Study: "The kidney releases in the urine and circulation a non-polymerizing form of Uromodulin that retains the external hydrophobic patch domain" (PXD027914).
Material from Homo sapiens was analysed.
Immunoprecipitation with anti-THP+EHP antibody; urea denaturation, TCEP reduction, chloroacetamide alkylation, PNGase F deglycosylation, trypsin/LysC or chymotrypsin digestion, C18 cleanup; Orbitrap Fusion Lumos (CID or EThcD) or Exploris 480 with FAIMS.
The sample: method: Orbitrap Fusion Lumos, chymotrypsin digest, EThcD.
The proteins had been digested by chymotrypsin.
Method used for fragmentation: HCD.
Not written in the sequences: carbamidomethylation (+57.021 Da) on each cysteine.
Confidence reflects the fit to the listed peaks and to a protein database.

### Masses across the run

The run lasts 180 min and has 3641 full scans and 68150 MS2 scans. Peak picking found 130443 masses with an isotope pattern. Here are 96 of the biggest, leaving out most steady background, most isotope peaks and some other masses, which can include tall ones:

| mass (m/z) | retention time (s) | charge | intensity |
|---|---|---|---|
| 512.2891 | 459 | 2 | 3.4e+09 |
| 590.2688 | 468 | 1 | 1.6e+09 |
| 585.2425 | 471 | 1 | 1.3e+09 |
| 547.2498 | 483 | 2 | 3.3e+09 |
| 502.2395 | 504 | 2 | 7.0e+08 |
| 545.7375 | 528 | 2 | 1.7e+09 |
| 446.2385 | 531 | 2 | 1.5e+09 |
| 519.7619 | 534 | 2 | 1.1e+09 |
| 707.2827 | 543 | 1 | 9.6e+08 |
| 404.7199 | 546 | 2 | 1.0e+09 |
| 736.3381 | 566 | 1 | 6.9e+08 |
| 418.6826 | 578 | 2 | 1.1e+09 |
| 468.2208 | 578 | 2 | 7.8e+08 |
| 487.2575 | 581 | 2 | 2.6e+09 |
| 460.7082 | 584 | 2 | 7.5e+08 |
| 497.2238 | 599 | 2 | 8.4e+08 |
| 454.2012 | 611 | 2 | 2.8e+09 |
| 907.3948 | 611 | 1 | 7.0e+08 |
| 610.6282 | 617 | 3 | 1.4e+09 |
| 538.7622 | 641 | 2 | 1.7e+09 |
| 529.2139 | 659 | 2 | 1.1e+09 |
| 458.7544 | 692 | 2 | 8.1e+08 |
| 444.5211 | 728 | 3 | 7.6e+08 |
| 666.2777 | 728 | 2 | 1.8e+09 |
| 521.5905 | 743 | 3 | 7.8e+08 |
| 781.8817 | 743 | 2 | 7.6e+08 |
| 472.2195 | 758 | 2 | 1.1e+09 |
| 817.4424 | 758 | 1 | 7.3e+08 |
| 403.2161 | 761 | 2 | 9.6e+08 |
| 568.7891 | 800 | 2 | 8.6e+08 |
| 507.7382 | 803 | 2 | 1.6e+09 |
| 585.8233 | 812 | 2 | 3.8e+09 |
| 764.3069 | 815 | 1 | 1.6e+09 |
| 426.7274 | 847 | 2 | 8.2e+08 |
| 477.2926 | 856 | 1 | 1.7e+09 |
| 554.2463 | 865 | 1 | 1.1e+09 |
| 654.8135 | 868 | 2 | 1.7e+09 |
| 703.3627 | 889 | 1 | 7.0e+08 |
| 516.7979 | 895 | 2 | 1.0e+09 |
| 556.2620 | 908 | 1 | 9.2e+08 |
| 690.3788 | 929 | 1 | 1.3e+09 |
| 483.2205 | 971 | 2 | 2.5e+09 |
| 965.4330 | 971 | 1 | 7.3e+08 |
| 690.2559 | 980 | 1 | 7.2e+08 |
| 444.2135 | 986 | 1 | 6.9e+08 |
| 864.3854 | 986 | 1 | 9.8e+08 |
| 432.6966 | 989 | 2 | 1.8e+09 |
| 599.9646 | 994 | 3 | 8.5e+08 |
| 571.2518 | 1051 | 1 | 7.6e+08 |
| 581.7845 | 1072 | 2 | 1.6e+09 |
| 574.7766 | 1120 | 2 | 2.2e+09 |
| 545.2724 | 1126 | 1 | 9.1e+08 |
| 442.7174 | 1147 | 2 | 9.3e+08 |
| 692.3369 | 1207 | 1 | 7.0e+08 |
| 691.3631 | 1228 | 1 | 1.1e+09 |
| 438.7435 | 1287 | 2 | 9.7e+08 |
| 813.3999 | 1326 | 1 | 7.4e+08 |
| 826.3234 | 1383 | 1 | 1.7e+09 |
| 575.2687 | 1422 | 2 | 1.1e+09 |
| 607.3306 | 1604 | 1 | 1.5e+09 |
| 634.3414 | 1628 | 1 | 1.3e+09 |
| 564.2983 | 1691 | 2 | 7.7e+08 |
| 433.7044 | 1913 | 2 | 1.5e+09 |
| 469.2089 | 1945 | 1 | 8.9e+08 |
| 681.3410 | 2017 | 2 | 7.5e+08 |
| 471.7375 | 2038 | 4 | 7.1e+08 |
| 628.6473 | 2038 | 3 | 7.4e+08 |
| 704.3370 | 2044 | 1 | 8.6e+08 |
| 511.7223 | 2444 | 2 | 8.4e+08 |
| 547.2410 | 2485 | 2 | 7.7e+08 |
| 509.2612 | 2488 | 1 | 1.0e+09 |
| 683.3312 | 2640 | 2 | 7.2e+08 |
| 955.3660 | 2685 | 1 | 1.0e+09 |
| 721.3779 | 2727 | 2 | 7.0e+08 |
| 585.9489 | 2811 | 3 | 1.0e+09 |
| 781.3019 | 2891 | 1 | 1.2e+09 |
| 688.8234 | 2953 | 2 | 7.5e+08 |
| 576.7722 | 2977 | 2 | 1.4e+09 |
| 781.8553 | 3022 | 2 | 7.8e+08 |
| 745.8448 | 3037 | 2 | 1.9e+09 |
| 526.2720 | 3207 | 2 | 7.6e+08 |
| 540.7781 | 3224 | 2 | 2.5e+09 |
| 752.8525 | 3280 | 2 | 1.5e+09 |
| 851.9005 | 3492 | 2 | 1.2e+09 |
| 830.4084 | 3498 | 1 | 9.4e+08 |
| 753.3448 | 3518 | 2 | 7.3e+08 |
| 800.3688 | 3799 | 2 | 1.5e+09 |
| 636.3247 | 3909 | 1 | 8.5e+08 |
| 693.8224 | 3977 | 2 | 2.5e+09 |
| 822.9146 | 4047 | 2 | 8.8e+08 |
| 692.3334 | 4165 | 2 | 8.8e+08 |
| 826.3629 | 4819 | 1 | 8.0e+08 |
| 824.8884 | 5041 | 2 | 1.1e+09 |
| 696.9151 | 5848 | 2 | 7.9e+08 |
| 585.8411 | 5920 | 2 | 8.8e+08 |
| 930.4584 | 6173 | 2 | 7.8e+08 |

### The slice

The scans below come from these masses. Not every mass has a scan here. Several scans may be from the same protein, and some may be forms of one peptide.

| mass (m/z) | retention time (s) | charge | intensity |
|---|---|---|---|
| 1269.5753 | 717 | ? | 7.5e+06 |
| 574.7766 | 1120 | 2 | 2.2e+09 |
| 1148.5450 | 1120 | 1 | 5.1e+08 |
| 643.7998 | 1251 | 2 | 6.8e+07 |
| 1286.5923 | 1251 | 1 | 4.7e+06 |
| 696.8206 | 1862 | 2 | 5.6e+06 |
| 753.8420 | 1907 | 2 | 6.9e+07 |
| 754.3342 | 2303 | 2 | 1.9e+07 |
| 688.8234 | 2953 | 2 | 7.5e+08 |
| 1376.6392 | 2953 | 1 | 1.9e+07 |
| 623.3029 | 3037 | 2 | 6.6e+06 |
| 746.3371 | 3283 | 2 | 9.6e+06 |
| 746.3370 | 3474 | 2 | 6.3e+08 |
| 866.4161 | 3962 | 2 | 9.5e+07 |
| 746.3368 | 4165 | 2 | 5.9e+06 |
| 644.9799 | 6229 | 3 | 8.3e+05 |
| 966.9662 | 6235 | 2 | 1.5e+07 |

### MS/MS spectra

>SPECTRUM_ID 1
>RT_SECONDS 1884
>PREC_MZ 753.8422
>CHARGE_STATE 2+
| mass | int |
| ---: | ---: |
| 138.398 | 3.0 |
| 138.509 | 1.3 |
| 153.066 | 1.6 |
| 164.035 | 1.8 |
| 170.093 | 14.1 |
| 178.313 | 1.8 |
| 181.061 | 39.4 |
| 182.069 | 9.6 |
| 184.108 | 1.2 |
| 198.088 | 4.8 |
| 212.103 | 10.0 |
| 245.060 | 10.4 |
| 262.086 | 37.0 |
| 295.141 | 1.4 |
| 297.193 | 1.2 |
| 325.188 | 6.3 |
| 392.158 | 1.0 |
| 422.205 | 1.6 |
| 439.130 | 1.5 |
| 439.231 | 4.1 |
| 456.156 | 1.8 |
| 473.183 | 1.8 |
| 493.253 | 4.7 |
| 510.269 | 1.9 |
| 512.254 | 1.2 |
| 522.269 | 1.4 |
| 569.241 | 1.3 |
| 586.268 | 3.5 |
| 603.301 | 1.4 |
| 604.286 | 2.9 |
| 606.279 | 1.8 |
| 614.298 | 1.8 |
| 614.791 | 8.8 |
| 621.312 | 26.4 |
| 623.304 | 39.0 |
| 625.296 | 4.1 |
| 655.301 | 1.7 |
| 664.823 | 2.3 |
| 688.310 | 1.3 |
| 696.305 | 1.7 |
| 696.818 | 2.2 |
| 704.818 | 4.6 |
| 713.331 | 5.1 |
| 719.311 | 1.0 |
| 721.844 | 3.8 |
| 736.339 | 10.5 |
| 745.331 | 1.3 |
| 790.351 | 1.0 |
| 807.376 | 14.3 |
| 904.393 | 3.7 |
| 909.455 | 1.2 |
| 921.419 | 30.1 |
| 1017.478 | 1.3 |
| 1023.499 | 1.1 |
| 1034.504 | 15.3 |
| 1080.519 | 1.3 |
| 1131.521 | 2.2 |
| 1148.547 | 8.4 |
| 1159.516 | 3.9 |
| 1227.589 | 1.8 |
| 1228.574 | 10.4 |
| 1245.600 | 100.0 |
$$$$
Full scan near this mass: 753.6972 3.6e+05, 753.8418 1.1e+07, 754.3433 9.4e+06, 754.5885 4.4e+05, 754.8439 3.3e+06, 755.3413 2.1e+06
Labelled peaks:
mz,ion
493.253,y4
621.312,y5 +Q
736.339,y6 +D
807.376,y7 +A
921.419,y8 +N
1034.504,y9 +L
1148.547,y10 +N
1245.600,y11 +P
623.304,y11^2
696.818,y12^2 +M[Oxidation]
262.086,b2 +NM[Oxidation]
473.183,b4 +PN
586.268,b5 +L
604.286,y5-NH3
719.311,y6-NH3
790.351,y7-NH3
904.393,y8-NH3
1017.478,y9-NH3
1131.521,y10-NH3
1227.589,y11-H2O
1228.574,y11-NH3
614.298,y11-H2O^2
614.791,y11-NH3^2
664.823,y12-CH4SO^2
688.310,y12-NH3^2
198.088,b2-CH4SO
245.060,b2-NH3
295.141,b3-CH4SO
456.156,b4-NH3
522.269,b5-CH4SO
569.241,b5-NH3
721.844,p-CH4SO^2
745.331,p-NH3^2
184.108,int. PN-CO
212.103,int. PN
325.188,int. PNL
439.231,int. PNLN
510.269,int. PNLNA
625.296,int. PNLNAD
Rank 1: NM[Oxidation]PNLNADQRNGF
Estimated probability: 99%

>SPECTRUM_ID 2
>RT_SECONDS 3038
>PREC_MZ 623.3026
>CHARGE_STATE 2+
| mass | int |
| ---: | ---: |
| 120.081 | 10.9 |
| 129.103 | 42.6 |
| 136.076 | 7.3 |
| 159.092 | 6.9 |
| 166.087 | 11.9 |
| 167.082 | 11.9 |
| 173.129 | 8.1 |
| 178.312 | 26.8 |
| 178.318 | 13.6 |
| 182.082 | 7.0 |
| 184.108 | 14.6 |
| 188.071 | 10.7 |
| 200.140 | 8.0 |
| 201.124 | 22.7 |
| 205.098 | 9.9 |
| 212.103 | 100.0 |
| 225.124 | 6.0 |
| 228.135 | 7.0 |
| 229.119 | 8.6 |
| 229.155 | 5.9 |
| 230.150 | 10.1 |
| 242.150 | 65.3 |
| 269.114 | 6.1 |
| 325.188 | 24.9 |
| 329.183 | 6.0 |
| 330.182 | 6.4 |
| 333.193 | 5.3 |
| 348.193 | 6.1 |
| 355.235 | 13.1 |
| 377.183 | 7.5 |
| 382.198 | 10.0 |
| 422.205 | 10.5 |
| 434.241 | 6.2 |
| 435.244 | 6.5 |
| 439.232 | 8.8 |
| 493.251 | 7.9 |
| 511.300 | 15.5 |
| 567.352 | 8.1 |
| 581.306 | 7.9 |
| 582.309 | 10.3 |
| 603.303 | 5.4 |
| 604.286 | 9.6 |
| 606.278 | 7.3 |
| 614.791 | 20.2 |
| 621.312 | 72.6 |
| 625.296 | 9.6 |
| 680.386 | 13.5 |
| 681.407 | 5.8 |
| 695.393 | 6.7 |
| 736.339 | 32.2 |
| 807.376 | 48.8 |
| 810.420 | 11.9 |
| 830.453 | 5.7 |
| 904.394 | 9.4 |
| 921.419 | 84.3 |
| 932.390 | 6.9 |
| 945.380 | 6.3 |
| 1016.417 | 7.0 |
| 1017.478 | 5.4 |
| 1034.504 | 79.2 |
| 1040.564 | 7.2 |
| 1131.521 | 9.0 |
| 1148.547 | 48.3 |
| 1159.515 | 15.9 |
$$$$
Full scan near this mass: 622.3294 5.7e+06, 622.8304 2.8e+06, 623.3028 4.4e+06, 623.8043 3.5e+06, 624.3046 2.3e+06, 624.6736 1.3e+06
Relative to scan 1, the neutral mass is about 261.08 Da lighter. Recurring here: that scan's y4, y5, y6, y7, y8, y9 and y10. Moved by the same mass: that scan's b4 to 212.103 (b2 here), b5 to 325.188 (b3 here).
Labelled peaks:
mz,ion
166.087,y1 +F
493.251,y4 +RNG
621.312,y5 +Q
736.339,y6 +D
807.376,y7 +A
921.419,y8 +N
1034.504,y9 +L
1148.547,y10 +N
212.103,b2 +PN
325.188,b3 +L
439.232,b4 +N
625.296,b6 +AD
205.098,y2-H2O
604.286,y5-NH3
904.394,y8-NH3
1017.478,y9-NH3
1131.521,y10-NH3
422.205,b4-NH3
184.108,a2
614.791,p-NH3^2
200.140,int. NL-CO
228.135,int. NL
120.081,imm F
Rank 1: PNLNADQRNGF
Estimated probability: 99%

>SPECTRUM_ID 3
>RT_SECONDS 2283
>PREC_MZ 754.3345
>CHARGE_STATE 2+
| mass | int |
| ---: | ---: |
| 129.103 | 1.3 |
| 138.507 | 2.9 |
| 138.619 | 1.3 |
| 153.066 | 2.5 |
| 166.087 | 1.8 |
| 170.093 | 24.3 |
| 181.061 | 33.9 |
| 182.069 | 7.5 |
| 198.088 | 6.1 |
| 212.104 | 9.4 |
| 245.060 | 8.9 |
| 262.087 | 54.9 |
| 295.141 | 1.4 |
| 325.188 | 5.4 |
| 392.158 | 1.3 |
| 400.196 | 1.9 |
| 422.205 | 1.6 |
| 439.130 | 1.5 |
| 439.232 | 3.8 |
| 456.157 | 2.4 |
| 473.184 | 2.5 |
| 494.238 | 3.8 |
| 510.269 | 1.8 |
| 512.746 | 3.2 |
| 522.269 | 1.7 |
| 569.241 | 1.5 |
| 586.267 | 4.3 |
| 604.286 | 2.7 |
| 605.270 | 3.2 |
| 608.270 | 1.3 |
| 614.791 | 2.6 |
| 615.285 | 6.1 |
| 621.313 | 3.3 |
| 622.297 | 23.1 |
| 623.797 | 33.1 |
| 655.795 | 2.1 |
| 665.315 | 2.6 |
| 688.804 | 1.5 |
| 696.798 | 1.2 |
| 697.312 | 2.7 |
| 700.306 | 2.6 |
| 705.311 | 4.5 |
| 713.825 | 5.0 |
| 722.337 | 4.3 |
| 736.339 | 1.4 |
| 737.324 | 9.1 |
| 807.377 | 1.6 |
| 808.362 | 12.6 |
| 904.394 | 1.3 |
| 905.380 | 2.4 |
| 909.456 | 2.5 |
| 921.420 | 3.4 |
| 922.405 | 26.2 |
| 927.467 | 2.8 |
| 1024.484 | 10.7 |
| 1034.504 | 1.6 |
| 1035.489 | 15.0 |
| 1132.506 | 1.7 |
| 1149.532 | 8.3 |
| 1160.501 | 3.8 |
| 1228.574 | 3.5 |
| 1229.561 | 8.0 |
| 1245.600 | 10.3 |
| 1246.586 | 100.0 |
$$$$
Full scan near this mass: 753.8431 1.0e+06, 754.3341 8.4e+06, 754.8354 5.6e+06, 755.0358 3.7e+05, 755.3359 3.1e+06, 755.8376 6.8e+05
Relative to scan 1, the neutral mass is about 0.98 Da heavier. Recurring here: scan 1's b2, b4 and b5. Moved by the same mass: that scan's y4 to 494.238, y5 to 622.297, y6 to 737.324, y7 to 808.362, y8 to 922.405.
Labelled peaks:
mz,ion
166.087,y1 +F
494.238,y4 +RN[Deamidated]G
622.297,y5 +Q
737.324,y6 +D
808.362,y7 +A
922.405,y8 +N
1035.489,y9 +L
1149.532,y10 +N
1246.586,y11 +P
623.797,y11^2
697.312,y12^2 +M[Oxidation]
262.087,b2 +NM[Oxidation]
473.184,b4 +PN
586.267,b5 +L
700.306,b6 +N
605.270,y5-NH3
904.394,y8-H2O
905.380,y8-NH3
1132.506,y10-NH3
1228.574,y11-H2O
1229.561,y11-NH3
614.791,y11-H2O^2
615.285,y11-NH3^2
665.315,y12-CH4SO^2
688.804,y12-NH3^2
198.088,b2-CH4SO
245.060,b2-NH3
295.141,b3-CH4SO
456.157,b4-NH3
522.269,b5-CH4SO
569.241,b5-NH3
722.337,p-CH4SO^2
212.104,int. PN
325.188,int. PNL
400.196,int. DQR
439.232,int. PNLN
510.269,int. PNLNA
Rank 1: NM[Oxidation]PNLNADQRN[Deamidated]GF
Estimated probability: 95%

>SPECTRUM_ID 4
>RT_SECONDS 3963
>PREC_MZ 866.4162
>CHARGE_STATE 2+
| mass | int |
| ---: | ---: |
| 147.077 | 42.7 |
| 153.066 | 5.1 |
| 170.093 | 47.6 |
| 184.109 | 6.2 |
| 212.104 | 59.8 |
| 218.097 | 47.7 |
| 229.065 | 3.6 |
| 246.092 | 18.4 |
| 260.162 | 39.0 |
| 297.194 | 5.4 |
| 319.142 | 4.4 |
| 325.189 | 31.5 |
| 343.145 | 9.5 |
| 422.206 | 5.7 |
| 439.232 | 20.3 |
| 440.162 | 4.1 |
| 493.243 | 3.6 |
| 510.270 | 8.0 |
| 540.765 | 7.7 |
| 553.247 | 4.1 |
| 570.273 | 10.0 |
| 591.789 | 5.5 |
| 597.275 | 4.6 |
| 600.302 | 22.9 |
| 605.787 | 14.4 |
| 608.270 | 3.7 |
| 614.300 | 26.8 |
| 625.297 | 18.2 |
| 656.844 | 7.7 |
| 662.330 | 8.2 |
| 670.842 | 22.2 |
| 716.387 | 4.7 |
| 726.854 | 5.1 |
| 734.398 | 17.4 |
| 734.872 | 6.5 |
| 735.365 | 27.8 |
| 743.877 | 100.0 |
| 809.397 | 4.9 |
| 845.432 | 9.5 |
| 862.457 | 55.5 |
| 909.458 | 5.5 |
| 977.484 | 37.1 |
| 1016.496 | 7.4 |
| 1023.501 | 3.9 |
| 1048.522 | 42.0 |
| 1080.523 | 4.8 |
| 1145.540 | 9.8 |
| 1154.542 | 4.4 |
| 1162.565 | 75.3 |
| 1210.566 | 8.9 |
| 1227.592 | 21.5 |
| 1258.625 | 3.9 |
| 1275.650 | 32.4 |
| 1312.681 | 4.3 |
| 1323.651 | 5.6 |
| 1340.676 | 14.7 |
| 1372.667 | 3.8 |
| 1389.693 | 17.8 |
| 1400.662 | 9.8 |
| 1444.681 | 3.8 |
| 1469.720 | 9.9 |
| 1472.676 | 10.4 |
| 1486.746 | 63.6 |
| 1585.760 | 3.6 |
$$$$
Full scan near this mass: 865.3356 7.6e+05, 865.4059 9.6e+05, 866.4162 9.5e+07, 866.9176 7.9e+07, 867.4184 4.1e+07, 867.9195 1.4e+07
Labelled peaks:
mz,ion
147.077,y1 +Q
260.162,y2 +I
734.398,y6
862.457,y7 +Q
977.484,y8 +D
1048.522,y9 +A
1162.565,y10 +N
1275.650,y11 +L
1389.693,y12 +N
1486.746,y13 +P
743.877,y13^2
809.397,y14^2 +M
246.092,b2 +NM
343.145,b3 +P
570.273,b5 +NL
1154.542,b10
1472.676,b13 +NGF
1585.760,b14 +I
845.432,y7-NH3
1145.540,y10-NH3
1258.625,y11-NH3
1372.667,y12-NH3
1469.720,y13-NH3
734.872,y13-H2O^2
735.365,y13-NH3^2
229.065,b2-NH3
440.162,b4-NH3
553.247,b5-NH3
218.097,a2
1444.681,a13
184.109,int. PN-CO
212.104,int. PN
319.142,int. NGF
325.189,int. PNL
439.232,int. PNLN
510.270,int. PNLNA
625.297,int. PNLNAD
Rank 1: NMPNLNADQRNGFIQ
Estimated probability: 99%

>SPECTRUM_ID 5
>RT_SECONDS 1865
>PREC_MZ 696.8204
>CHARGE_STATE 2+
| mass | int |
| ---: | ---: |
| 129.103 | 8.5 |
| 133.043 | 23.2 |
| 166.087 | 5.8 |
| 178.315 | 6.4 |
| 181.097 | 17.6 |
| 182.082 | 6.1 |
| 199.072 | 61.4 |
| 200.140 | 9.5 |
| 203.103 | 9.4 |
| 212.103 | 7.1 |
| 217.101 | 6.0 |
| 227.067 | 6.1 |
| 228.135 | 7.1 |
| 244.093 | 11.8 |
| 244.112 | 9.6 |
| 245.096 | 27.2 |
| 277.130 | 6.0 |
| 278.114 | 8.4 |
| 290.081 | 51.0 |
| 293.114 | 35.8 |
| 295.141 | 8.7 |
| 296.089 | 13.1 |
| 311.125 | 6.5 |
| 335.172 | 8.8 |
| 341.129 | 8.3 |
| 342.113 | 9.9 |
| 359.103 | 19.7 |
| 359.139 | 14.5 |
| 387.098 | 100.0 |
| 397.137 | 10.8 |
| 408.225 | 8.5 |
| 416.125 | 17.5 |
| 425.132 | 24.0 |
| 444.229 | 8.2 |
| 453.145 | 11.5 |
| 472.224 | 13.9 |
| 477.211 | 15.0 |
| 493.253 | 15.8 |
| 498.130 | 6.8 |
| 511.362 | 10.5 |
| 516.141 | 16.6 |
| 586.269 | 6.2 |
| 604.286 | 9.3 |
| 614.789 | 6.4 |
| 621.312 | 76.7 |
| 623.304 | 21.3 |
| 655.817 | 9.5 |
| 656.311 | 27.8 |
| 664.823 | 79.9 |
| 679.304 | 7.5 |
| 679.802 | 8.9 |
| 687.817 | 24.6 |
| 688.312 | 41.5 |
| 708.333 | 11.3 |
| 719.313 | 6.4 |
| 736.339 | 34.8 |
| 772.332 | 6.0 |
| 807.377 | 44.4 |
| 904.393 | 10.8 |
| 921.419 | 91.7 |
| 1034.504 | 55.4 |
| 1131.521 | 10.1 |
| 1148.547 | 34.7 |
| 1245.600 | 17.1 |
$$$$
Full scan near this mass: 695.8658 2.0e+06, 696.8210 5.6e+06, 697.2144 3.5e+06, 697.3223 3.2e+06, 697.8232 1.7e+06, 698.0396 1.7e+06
Relative to scan 1, the neutral mass is about 114.04 Da lighter. Recurring here: that scan's y5, y6, y7, y8, y9, y10, y11 and y11^2. Moved by the same mass: scan 1's b4 to 359.139 (b3 here), b5 to 472.224 (b4 here).
Labelled peaks:
mz,ion
166.087,y1 +F
493.253,y4 +RNG
621.312,y5 +Q
736.339,y6 +D
807.377,y7 +A
921.419,y8 +N
1034.504,y9 +L
1148.547,y10 +N
1245.600,y11 +P
623.304,y11^2
245.096,b2 +M[Oxidation]P
359.139,b3 +N
472.224,b4 +L
586.269,b5 +N
772.332,b7 +AD
604.286,y5-NH3
719.313,y6-NH3
904.393,y8-NH3
1131.521,y10-NH3
614.789,y11-NH3^2
181.097,b2-CH4SO
295.141,b3-CH4SO
341.129,b3-H2O
342.113,b3-NH3
408.225,b4-CH4SO
708.333,b7-CH4SO
217.101,a2
444.229,a4
664.823,p-CH4SO^2
687.817,p-H2O^2
688.312,p-NH3^2
200.140,int. NL-CO
212.103,int. PN
228.135,int. NL
244.093,int. DQ
Rank 1: M[Oxidation]PNLNADQRNGF
Estimated probability: 99%

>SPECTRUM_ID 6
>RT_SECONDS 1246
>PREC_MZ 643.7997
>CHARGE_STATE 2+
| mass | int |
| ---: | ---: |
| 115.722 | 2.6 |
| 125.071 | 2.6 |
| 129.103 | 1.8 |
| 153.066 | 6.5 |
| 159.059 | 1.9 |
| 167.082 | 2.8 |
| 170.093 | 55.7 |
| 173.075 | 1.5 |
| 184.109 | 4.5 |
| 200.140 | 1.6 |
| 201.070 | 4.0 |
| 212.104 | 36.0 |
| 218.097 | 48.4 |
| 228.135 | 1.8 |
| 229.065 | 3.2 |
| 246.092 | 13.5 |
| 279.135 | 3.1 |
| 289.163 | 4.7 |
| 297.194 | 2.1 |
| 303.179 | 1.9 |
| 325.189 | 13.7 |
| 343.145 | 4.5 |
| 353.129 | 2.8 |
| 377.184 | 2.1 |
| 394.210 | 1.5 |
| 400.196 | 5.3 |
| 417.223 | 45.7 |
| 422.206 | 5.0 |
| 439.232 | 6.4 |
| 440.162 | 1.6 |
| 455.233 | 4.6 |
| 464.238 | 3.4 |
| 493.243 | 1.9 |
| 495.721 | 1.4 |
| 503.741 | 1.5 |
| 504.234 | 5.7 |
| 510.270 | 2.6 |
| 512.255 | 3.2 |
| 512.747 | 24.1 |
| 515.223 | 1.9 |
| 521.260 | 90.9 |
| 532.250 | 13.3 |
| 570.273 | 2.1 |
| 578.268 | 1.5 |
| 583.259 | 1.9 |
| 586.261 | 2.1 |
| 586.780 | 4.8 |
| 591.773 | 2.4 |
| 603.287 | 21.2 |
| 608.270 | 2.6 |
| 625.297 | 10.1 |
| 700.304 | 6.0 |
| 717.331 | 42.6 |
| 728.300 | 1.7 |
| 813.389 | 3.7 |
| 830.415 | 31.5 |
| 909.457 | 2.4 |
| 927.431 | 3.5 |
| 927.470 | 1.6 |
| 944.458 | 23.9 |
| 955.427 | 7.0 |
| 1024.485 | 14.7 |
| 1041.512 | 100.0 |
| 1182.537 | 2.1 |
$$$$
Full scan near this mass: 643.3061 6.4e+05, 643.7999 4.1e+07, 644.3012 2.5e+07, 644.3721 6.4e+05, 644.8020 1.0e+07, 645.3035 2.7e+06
Compared with scan 4, the neutral mass is about 445.23 Da lighter. Shared peaks include scan 4's b2, b3 and b5. Moved by the same mass: that scan's y6 to 289.163 (y2 here), y7 to 417.223 (y3 here), y8 to 532.250 (y4 here), y9 to 603.287 (y5 here), y10 to 717.331 (y6 here).
Labelled peaks:
mz,ion
289.163,y2 +RN
417.223,y3 +Q
532.250,y4 +D
603.287,y5 +A
717.331,y6 +N
830.415,y7 +L
944.458,y8 +N
1041.512,y9 +P
521.260,y9^2
586.780,y10^2 +M
246.092,b2 +NM
343.145,b3 +P
570.273,b5 +NL
400.196,y3-NH3
515.223,y4-NH3
586.261,y5-NH3
700.304,y6-NH3
813.389,y7-NH3
927.431,y8-NH3
1024.485,y9-NH3
512.255,y9-H2O^2
512.747,y9-NH3^2
578.268,y10-NH3^2
229.065,b2-NH3
440.162,b4-NH3
218.097,a2
184.109,int. PN-CO
200.140,int. NL-CO
212.104,int. PN
228.135,int. NL
325.189,int. PNL
439.232,int. PNLN
510.270,int. PNLNA
625.297,int. PNLNAD
Rank 1: NMPNLNADQRN
Estimated probability: 99%

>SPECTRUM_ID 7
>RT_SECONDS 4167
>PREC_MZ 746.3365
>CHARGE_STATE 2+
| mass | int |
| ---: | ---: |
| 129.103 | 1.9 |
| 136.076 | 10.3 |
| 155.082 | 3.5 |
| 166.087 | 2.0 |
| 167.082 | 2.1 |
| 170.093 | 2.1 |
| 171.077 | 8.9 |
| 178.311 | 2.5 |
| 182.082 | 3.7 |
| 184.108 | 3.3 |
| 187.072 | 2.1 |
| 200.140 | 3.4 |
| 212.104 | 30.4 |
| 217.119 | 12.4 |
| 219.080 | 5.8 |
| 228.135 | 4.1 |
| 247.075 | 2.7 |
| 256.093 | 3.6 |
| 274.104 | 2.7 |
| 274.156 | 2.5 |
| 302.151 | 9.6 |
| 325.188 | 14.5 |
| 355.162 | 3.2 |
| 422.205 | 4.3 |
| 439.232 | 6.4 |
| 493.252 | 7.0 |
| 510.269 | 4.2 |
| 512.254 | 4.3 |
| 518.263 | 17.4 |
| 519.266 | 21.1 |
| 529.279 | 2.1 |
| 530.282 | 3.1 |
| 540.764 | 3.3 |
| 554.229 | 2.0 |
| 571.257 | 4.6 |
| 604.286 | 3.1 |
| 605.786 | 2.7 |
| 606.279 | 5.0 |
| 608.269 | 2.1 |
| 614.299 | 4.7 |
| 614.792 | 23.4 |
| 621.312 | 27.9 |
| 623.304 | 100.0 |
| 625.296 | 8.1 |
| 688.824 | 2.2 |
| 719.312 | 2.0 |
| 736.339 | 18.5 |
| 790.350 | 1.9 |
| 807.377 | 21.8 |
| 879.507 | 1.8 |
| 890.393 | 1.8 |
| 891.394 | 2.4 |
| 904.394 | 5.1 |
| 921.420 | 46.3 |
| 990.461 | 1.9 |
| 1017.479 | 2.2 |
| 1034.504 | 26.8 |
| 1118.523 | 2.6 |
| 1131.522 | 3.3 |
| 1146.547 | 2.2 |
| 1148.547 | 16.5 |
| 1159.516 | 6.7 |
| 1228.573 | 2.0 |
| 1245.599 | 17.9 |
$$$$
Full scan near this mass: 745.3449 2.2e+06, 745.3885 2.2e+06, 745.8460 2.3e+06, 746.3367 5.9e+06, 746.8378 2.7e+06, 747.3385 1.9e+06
Relative to scan 1, this peptide measures about 15.01 Da lighter. Shared peaks include scan 1's y5, y6, y7, y8, y9, y10, y11 and y11^2. Moved by the same mass: that scan's b2 to 247.075, b5 to 571.257.
Labelled peaks:
mz,ion
166.087,y1 +F
493.252,y4 +RNG
621.312,y5 +Q
736.339,y6 +D
807.377,y7 +A
921.420,y8 +N
1034.504,y9 +L
1148.547,y10 +N
1245.599,y11 +P
623.304,y11^2
688.824,y12^2 +M
247.075,b2 +N[Deamidated]M
571.257,b5 +PNL
604.286,y5-NH3
719.312,y6-NH3
790.350,y7-NH3
904.394,y8-NH3
1017.479,y9-NH3
1131.522,y10-NH3
1228.573,y11-NH3
614.299,y11-H2O^2
614.792,y11-NH3^2
554.229,b5-NH3
219.080,a2
184.108,int. PN-CO
187.072,int. AD
200.140,int. NL-CO
212.104,int. PN
228.135,int. NL
325.188,int. PNL
439.232,int. PNLN
510.269,int. PNLNA
625.296,int. PNLNAD
Rank 1: N[Deamidated]MPNLNADQRNGF
Estimated probability: 99%

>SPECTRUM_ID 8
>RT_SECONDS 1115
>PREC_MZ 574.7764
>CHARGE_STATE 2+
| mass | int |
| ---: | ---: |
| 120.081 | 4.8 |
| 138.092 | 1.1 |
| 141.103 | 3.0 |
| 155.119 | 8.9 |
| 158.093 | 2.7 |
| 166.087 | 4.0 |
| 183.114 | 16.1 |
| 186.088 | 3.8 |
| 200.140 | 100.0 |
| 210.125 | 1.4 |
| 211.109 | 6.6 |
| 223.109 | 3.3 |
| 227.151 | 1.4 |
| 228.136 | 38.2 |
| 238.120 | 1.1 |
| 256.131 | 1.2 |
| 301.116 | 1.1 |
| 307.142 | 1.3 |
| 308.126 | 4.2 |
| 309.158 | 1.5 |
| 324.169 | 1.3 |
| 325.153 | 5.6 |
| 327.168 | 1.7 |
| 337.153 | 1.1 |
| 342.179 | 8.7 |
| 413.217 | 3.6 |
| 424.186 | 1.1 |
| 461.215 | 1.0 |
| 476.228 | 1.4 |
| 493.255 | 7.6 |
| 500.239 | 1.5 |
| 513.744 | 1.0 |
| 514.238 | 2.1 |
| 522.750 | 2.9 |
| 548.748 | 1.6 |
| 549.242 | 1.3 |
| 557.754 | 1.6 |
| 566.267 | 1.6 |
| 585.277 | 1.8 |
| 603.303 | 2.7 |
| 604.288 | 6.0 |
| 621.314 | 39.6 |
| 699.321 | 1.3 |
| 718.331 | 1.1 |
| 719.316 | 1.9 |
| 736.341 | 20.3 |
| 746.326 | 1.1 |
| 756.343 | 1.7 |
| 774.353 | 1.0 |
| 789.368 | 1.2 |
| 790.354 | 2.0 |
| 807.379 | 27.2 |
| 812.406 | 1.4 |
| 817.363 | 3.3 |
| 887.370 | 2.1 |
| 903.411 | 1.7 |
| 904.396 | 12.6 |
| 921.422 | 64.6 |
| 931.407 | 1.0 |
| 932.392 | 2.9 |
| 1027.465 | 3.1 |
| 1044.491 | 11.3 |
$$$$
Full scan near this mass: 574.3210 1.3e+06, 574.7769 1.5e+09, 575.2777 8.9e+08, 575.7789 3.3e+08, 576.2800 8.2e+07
Relative to scan 2, this peptide measures about 97.05 Da lighter. Shared peaks include that scan's y1, y4, y5, y6, y7 and y8. Shifted by that mass: that scan's b3 to 228.136 (b2 here), b4 to 342.179 (b3 here).
Labelled peaks:
mz,ion
166.087,y1 +F
223.109,y2 +G
337.153,y3 +N
493.255,y4 +R
621.314,y5 +Q
736.341,y6 +D
807.379,y7 +A
921.422,y8 +N
461.215,y8^2
228.136,b2 +NL
342.179,b3 +N
413.217,b4 +A
812.406,b7 +DQR
476.228,y4-NH3
604.288,y5-NH3
718.331,y6-H2O
719.316,y6-NH3
789.368,y7-H2O
790.354,y7-NH3
903.411,y8-H2O
904.396,y8-NH3
210.125,b2-H2O
211.109,b2-NH3
324.169,b3-H2O
325.153,b3-NH3
200.140,a2
566.267,p-NH3^2
158.093,int. NA-CO
186.088,int. NA
301.116,int. NAD
514.238,int. DQRN
120.081,imm F
Rank 1: NLNADQRNGF
Estimated probability: 99%

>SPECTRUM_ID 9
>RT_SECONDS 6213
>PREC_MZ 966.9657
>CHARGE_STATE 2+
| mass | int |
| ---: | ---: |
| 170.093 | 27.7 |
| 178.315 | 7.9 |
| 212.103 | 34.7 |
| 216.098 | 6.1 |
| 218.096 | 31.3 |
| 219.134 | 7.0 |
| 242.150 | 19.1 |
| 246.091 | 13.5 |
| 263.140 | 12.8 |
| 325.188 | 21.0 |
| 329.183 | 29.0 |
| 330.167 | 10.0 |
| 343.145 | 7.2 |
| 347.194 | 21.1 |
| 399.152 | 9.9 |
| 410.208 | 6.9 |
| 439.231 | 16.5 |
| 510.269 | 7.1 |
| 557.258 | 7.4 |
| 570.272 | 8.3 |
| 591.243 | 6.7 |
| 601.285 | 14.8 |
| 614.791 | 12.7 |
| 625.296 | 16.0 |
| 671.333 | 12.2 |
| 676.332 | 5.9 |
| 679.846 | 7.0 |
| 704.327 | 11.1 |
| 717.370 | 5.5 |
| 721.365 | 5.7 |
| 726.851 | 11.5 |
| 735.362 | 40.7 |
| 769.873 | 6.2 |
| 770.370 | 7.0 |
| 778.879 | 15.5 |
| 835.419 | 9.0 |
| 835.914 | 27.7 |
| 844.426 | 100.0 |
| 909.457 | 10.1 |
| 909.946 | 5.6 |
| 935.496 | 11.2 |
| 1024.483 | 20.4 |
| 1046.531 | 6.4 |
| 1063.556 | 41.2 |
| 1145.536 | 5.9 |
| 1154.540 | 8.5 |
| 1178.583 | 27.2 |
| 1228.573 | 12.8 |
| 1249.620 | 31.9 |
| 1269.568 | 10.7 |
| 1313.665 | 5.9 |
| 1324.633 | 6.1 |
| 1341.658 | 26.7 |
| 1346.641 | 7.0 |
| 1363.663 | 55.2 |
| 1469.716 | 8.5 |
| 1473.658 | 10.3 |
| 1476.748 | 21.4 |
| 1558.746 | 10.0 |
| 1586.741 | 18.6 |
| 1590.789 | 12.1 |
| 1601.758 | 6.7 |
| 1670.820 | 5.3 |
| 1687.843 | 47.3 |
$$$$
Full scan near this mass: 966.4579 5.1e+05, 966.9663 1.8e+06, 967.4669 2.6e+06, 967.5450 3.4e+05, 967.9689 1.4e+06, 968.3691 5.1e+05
Compared with scan 4, this peptide measures about 201.10 Da heavier. Recurring here: that scan's b2, b3, b5 and b10. Moved by the same mass: that scan's y6 to 935.496 (y8 here), y7 to 1063.556 (y9 here), y8 to 1178.583 (y10 here), y9 to 1249.620 (y11 here), y10 to 1363.663 (y12 here).
Labelled peaks:
mz,ion
219.134,y2 +SL
347.194,y3 +Q
935.496,y8
1063.556,y9 +Q
1178.583,y10 +D
1249.620,y11 +A
1363.663,y12 +N
1476.748,y13 +L
1590.789,y14 +N
1687.843,y15 +P
844.426,y15^2
909.946,y16^2 +M
246.091,b2 +NM
343.145,b3 +P
570.272,b5 +NL
1154.540,b10
1269.568,b11 +N[Deamidated]
1473.658,b13 +GF
1586.741,b14 +I
329.183,y3-H2O
330.167,y3-NH3
1046.531,y9-NH3
1346.641,y12-NH3
1670.820,y15-NH3
835.419,y15-H2O^2
835.914,y15-NH3^2
218.096,a2
1558.746,a14
212.103,int. PN
216.098,int. QS
242.150,int. IQ
325.188,int. PNL
439.231,int. PNLN
510.269,int. PNLNA
625.296,int. PNLNAD
Rank 1: NMPNLNADQRN[Deamidated]GFIQSL
Estimated probability: 99%

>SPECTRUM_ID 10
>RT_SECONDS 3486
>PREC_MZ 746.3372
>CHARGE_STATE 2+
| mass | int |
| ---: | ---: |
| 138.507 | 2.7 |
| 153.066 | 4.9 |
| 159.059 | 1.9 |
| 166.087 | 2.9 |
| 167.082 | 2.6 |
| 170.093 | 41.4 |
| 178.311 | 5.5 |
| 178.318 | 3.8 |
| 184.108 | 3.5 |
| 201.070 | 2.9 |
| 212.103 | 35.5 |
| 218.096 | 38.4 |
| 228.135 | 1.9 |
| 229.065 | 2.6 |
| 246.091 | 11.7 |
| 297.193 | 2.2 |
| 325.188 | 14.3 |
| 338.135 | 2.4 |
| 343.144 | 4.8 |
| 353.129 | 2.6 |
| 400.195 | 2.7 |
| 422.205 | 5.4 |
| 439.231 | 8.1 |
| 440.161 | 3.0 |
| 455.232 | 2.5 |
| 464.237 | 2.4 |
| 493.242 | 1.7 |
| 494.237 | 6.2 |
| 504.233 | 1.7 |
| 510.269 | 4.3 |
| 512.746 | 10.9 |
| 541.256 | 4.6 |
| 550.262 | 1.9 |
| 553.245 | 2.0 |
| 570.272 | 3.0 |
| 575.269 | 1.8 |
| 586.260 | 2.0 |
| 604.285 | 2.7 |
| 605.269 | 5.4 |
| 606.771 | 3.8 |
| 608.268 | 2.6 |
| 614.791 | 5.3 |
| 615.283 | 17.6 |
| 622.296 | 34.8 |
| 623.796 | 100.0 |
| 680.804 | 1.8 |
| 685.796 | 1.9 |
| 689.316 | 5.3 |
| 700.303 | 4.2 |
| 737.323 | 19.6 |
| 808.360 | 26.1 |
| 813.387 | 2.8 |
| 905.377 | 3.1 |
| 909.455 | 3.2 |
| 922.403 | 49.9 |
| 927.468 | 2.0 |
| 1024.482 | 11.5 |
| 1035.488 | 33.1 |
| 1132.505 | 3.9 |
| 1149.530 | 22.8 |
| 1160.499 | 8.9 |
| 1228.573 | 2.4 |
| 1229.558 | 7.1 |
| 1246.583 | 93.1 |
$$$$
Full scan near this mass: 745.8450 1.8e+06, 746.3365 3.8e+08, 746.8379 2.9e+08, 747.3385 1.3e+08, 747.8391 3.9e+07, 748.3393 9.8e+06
Against scan 3, this peptide measures about 15.99 Da lighter. Recurring here: scan 3's y5, y6, y7, y8, y9, y10, y11 and y11^2. Moved by the same mass, divided by the ion's charge: that scan's b2 to 246.091, b5 to 570.272, y12^2 to 689.316.
Labelled peaks:
mz,ion
166.087,y1 +F
338.135,y3 +N[Deamidated]G
494.237,y4 +R
622.296,y5 +Q
737.323,y6 +D
808.360,y7 +A
922.403,y8 +N
1035.488,y9 +L
1149.530,y10 +N
575.269,y10^2
1246.583,y11 +P
623.796,y11^2
689.316,y12^2 +M
246.091,b2 +NM
343.144,b3 +P
570.272,b5 +NL
605.269,y5-NH3
905.377,y8-NH3
1132.505,y10-NH3
1228.573,y11-H2O
1229.558,y11-NH3
614.791,y11-H2O^2
615.283,y11-NH3^2
680.804,y12-NH3^2
229.065,b2-NH3
440.161,b4-NH3
553.245,b5-NH3
218.096,a2
184.108,int. PN-CO
212.103,int. PN
228.135,int. NL
325.188,int. PNL
400.195,int. DQR
439.231,int. PNLN
510.269,int. PNLNA
Rank 1: NMPNLNADQRN[Deamidated]GF
Estimated probability: 95%

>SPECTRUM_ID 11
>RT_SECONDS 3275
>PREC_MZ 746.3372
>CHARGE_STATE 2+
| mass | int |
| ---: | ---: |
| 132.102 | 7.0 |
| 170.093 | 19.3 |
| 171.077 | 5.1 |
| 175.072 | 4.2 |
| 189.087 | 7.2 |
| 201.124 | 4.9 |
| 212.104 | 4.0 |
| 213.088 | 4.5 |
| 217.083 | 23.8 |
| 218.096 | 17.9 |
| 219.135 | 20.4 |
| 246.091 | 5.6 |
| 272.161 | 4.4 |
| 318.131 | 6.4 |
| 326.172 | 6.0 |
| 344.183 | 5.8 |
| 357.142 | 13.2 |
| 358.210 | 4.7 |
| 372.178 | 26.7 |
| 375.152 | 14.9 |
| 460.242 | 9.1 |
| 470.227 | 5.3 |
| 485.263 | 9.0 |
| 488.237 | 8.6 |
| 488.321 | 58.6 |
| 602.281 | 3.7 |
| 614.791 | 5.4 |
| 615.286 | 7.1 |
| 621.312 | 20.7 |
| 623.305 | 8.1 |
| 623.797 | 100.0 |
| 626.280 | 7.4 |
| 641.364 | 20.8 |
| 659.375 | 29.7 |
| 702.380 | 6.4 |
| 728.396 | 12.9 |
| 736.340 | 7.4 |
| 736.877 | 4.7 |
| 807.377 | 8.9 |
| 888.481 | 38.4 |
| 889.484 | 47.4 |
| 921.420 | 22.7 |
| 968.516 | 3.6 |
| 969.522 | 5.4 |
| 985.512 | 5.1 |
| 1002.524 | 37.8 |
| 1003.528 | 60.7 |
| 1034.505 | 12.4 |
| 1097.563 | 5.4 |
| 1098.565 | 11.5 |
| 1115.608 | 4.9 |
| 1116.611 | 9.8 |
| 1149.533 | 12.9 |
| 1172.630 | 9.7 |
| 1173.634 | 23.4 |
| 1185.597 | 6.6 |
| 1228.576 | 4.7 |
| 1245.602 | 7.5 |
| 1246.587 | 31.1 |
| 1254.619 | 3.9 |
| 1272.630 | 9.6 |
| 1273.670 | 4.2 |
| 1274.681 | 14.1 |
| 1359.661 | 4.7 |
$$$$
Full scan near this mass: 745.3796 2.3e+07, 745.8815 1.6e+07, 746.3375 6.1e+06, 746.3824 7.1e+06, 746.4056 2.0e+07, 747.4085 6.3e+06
Same precursor as scan 10, but 4 min earlier. A modification may sit on another residue here, which would move the fragments between the two sites. Shared peaks include that scan's b2, y10, y11 and y11^2.
Labelled peaks:
mz,ion
621.312,y5
736.340,y6 +D
807.377,y7 +A
921.420,y8 +N
1034.505,y9 +L
1149.533,y10 +N[Deamidated]
1246.587,y11 +P
623.797,y11^2
246.091,b2 +NM
1228.576,y11-H2O
614.791,y11-H2O^2
615.286,y11-NH3^2
626.280,b11-H2O^2
218.096,a2
326.172,int. PN[Deamidated]L
Rank 1: NMPN[Deamidated]LNADQRNGF
Estimated probability: 99%

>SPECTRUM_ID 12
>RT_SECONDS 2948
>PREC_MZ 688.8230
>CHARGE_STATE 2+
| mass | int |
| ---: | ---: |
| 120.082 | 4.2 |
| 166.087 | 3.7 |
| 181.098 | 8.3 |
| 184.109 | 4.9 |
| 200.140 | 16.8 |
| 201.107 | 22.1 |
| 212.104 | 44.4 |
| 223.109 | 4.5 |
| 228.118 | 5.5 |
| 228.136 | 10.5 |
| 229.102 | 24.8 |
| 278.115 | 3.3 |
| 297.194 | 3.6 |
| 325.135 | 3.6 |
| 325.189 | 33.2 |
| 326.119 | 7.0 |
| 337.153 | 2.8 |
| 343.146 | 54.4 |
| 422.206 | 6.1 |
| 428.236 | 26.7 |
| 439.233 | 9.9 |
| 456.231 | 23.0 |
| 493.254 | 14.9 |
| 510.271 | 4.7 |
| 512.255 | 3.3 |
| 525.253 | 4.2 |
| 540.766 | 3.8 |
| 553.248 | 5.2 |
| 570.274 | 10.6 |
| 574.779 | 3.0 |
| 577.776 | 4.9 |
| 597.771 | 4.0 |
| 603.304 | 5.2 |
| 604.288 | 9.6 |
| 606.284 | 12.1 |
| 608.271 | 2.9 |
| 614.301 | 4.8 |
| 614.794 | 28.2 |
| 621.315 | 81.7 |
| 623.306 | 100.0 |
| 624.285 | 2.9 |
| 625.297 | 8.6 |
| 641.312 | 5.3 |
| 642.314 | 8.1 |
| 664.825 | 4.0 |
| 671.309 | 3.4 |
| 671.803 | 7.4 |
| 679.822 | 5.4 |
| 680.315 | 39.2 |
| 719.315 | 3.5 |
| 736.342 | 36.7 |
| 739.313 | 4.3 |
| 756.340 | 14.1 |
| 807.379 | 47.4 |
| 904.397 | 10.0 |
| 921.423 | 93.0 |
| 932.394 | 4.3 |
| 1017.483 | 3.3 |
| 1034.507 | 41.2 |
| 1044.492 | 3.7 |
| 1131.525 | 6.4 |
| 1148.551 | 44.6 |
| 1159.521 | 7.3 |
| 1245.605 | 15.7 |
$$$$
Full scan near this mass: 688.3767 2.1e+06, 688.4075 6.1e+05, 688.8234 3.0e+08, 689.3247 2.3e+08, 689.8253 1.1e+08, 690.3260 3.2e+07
Relative to scan 5, this peptide measures about 15.99 Da lighter. Recurring here: that scan's y5, y6, y7, y8, y9, y10, y11 and y11^2. Shifted by that mass: that scan's b2 to 229.102, b3 to 343.146, b4 to 456.231, b5 to 570.274, b7 to 756.340.
Labelled peaks:
mz,ion
166.087,y1 +F
223.109,y2 +G
337.153,y3 +N
493.254,y4 +R
621.315,y5 +Q
736.342,y6 +D
807.379,y7 +A
921.423,y8 +N
1034.507,y9 +L
1148.551,y10 +N
574.779,y10^2
1245.605,y11 +P
623.306,y11^2
229.102,b2 +MP
343.146,b3 +N
456.231,b4 +L
570.274,b5 +N
641.312,b6 +A
756.340,b7 +D
577.776,b10^2 +QRN
606.284,b11^2 +G
604.288,y5-NH3
719.315,y6-NH3
904.397,y8-NH3
1017.483,y9-NH3
1131.525,y10-NH3
614.301,y11-H2O^2
614.794,y11-NH3^2
325.135,b3-H2O
326.119,b3-NH3
553.248,b5-NH3
624.285,b6-NH3
739.313,b7-NH3
597.771,b11-NH3^2
201.107,a2
428.236,a4
679.822,p-H2O^2
680.315,p-NH3^2
184.109,int. PN-CO
200.140,int. NL-CO
212.104,int. PN
228.136,int. NL
325.189,int. PNL
439.233,int. PNLN
510.271,int. PNLNA
625.297,int. PNLNAD
120.082,imm F
Rank 1: MPNLNADQRNGF
Estimated probability: 99%

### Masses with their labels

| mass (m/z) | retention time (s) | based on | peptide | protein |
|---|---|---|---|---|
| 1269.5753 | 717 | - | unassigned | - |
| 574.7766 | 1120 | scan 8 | NLNADQRNGF | spa of Staphylococcus aureus, a contaminant |
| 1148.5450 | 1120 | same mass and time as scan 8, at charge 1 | NLNADQRNGF | spa of Staphylococcus aureus, a contaminant |
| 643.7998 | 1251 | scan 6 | NMPNLNADQRN | spa of Staphylococcus aureus, a contaminant |
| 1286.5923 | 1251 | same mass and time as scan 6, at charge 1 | NMPNLNADQRN | spa of Staphylococcus aureus, a contaminant |
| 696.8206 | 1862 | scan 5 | M[Oxidation]PNLNADQRNGF | spa of Staphylococcus aureus, a contaminant |
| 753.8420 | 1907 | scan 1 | NM[Oxidation]PNLNADQRNGF | spa of Staphylococcus aureus, a contaminant |
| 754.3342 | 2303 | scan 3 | NM[Oxidation]PNLNADQRN[Deamidated]GF | spa of Staphylococcus aureus, a contaminant |
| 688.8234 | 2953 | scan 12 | MPNLNADQRNGF | spa of Staphylococcus aureus, a contaminant |
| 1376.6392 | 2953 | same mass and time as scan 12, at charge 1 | MPNLNADQRNGF | spa of Staphylococcus aureus, a contaminant |
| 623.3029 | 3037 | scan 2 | PNLNADQRNGF | spa of Staphylococcus aureus, a contaminant |
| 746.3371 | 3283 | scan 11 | NMPN[Deamidated]LNADQRNGF | spa of Staphylococcus aureus, a contaminant |
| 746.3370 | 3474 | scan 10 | NMPNLNADQRN[Deamidated]GF | spa of Staphylococcus aureus, a contaminant |
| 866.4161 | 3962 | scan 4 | NMPNLNADQRNGFIQ | spa of Staphylococcus aureus, a contaminant |
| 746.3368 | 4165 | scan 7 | N[Deamidated]MPNLNADQRNGF | spa of Staphylococcus aureus, a contaminant |
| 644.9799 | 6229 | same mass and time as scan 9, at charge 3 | NMPNLNADQRN[Deamidated]GFIQSL | spa of Staphylococcus aureus, a contaminant |
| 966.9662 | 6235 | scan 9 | NMPNLNADQRN[Deamidated]GFIQSL | spa of Staphylococcus aureus, a contaminant |

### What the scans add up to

- Scans 1, 2, 3, 4, 5, 6, 7, 8, 9, 10, 11 and 12: 7 peptides of Immunoglobulin G-binding protein A (spa, P38507, Staphylococcus aureus), a common contaminant. These scans cover residues 52-68 of its 508 residues.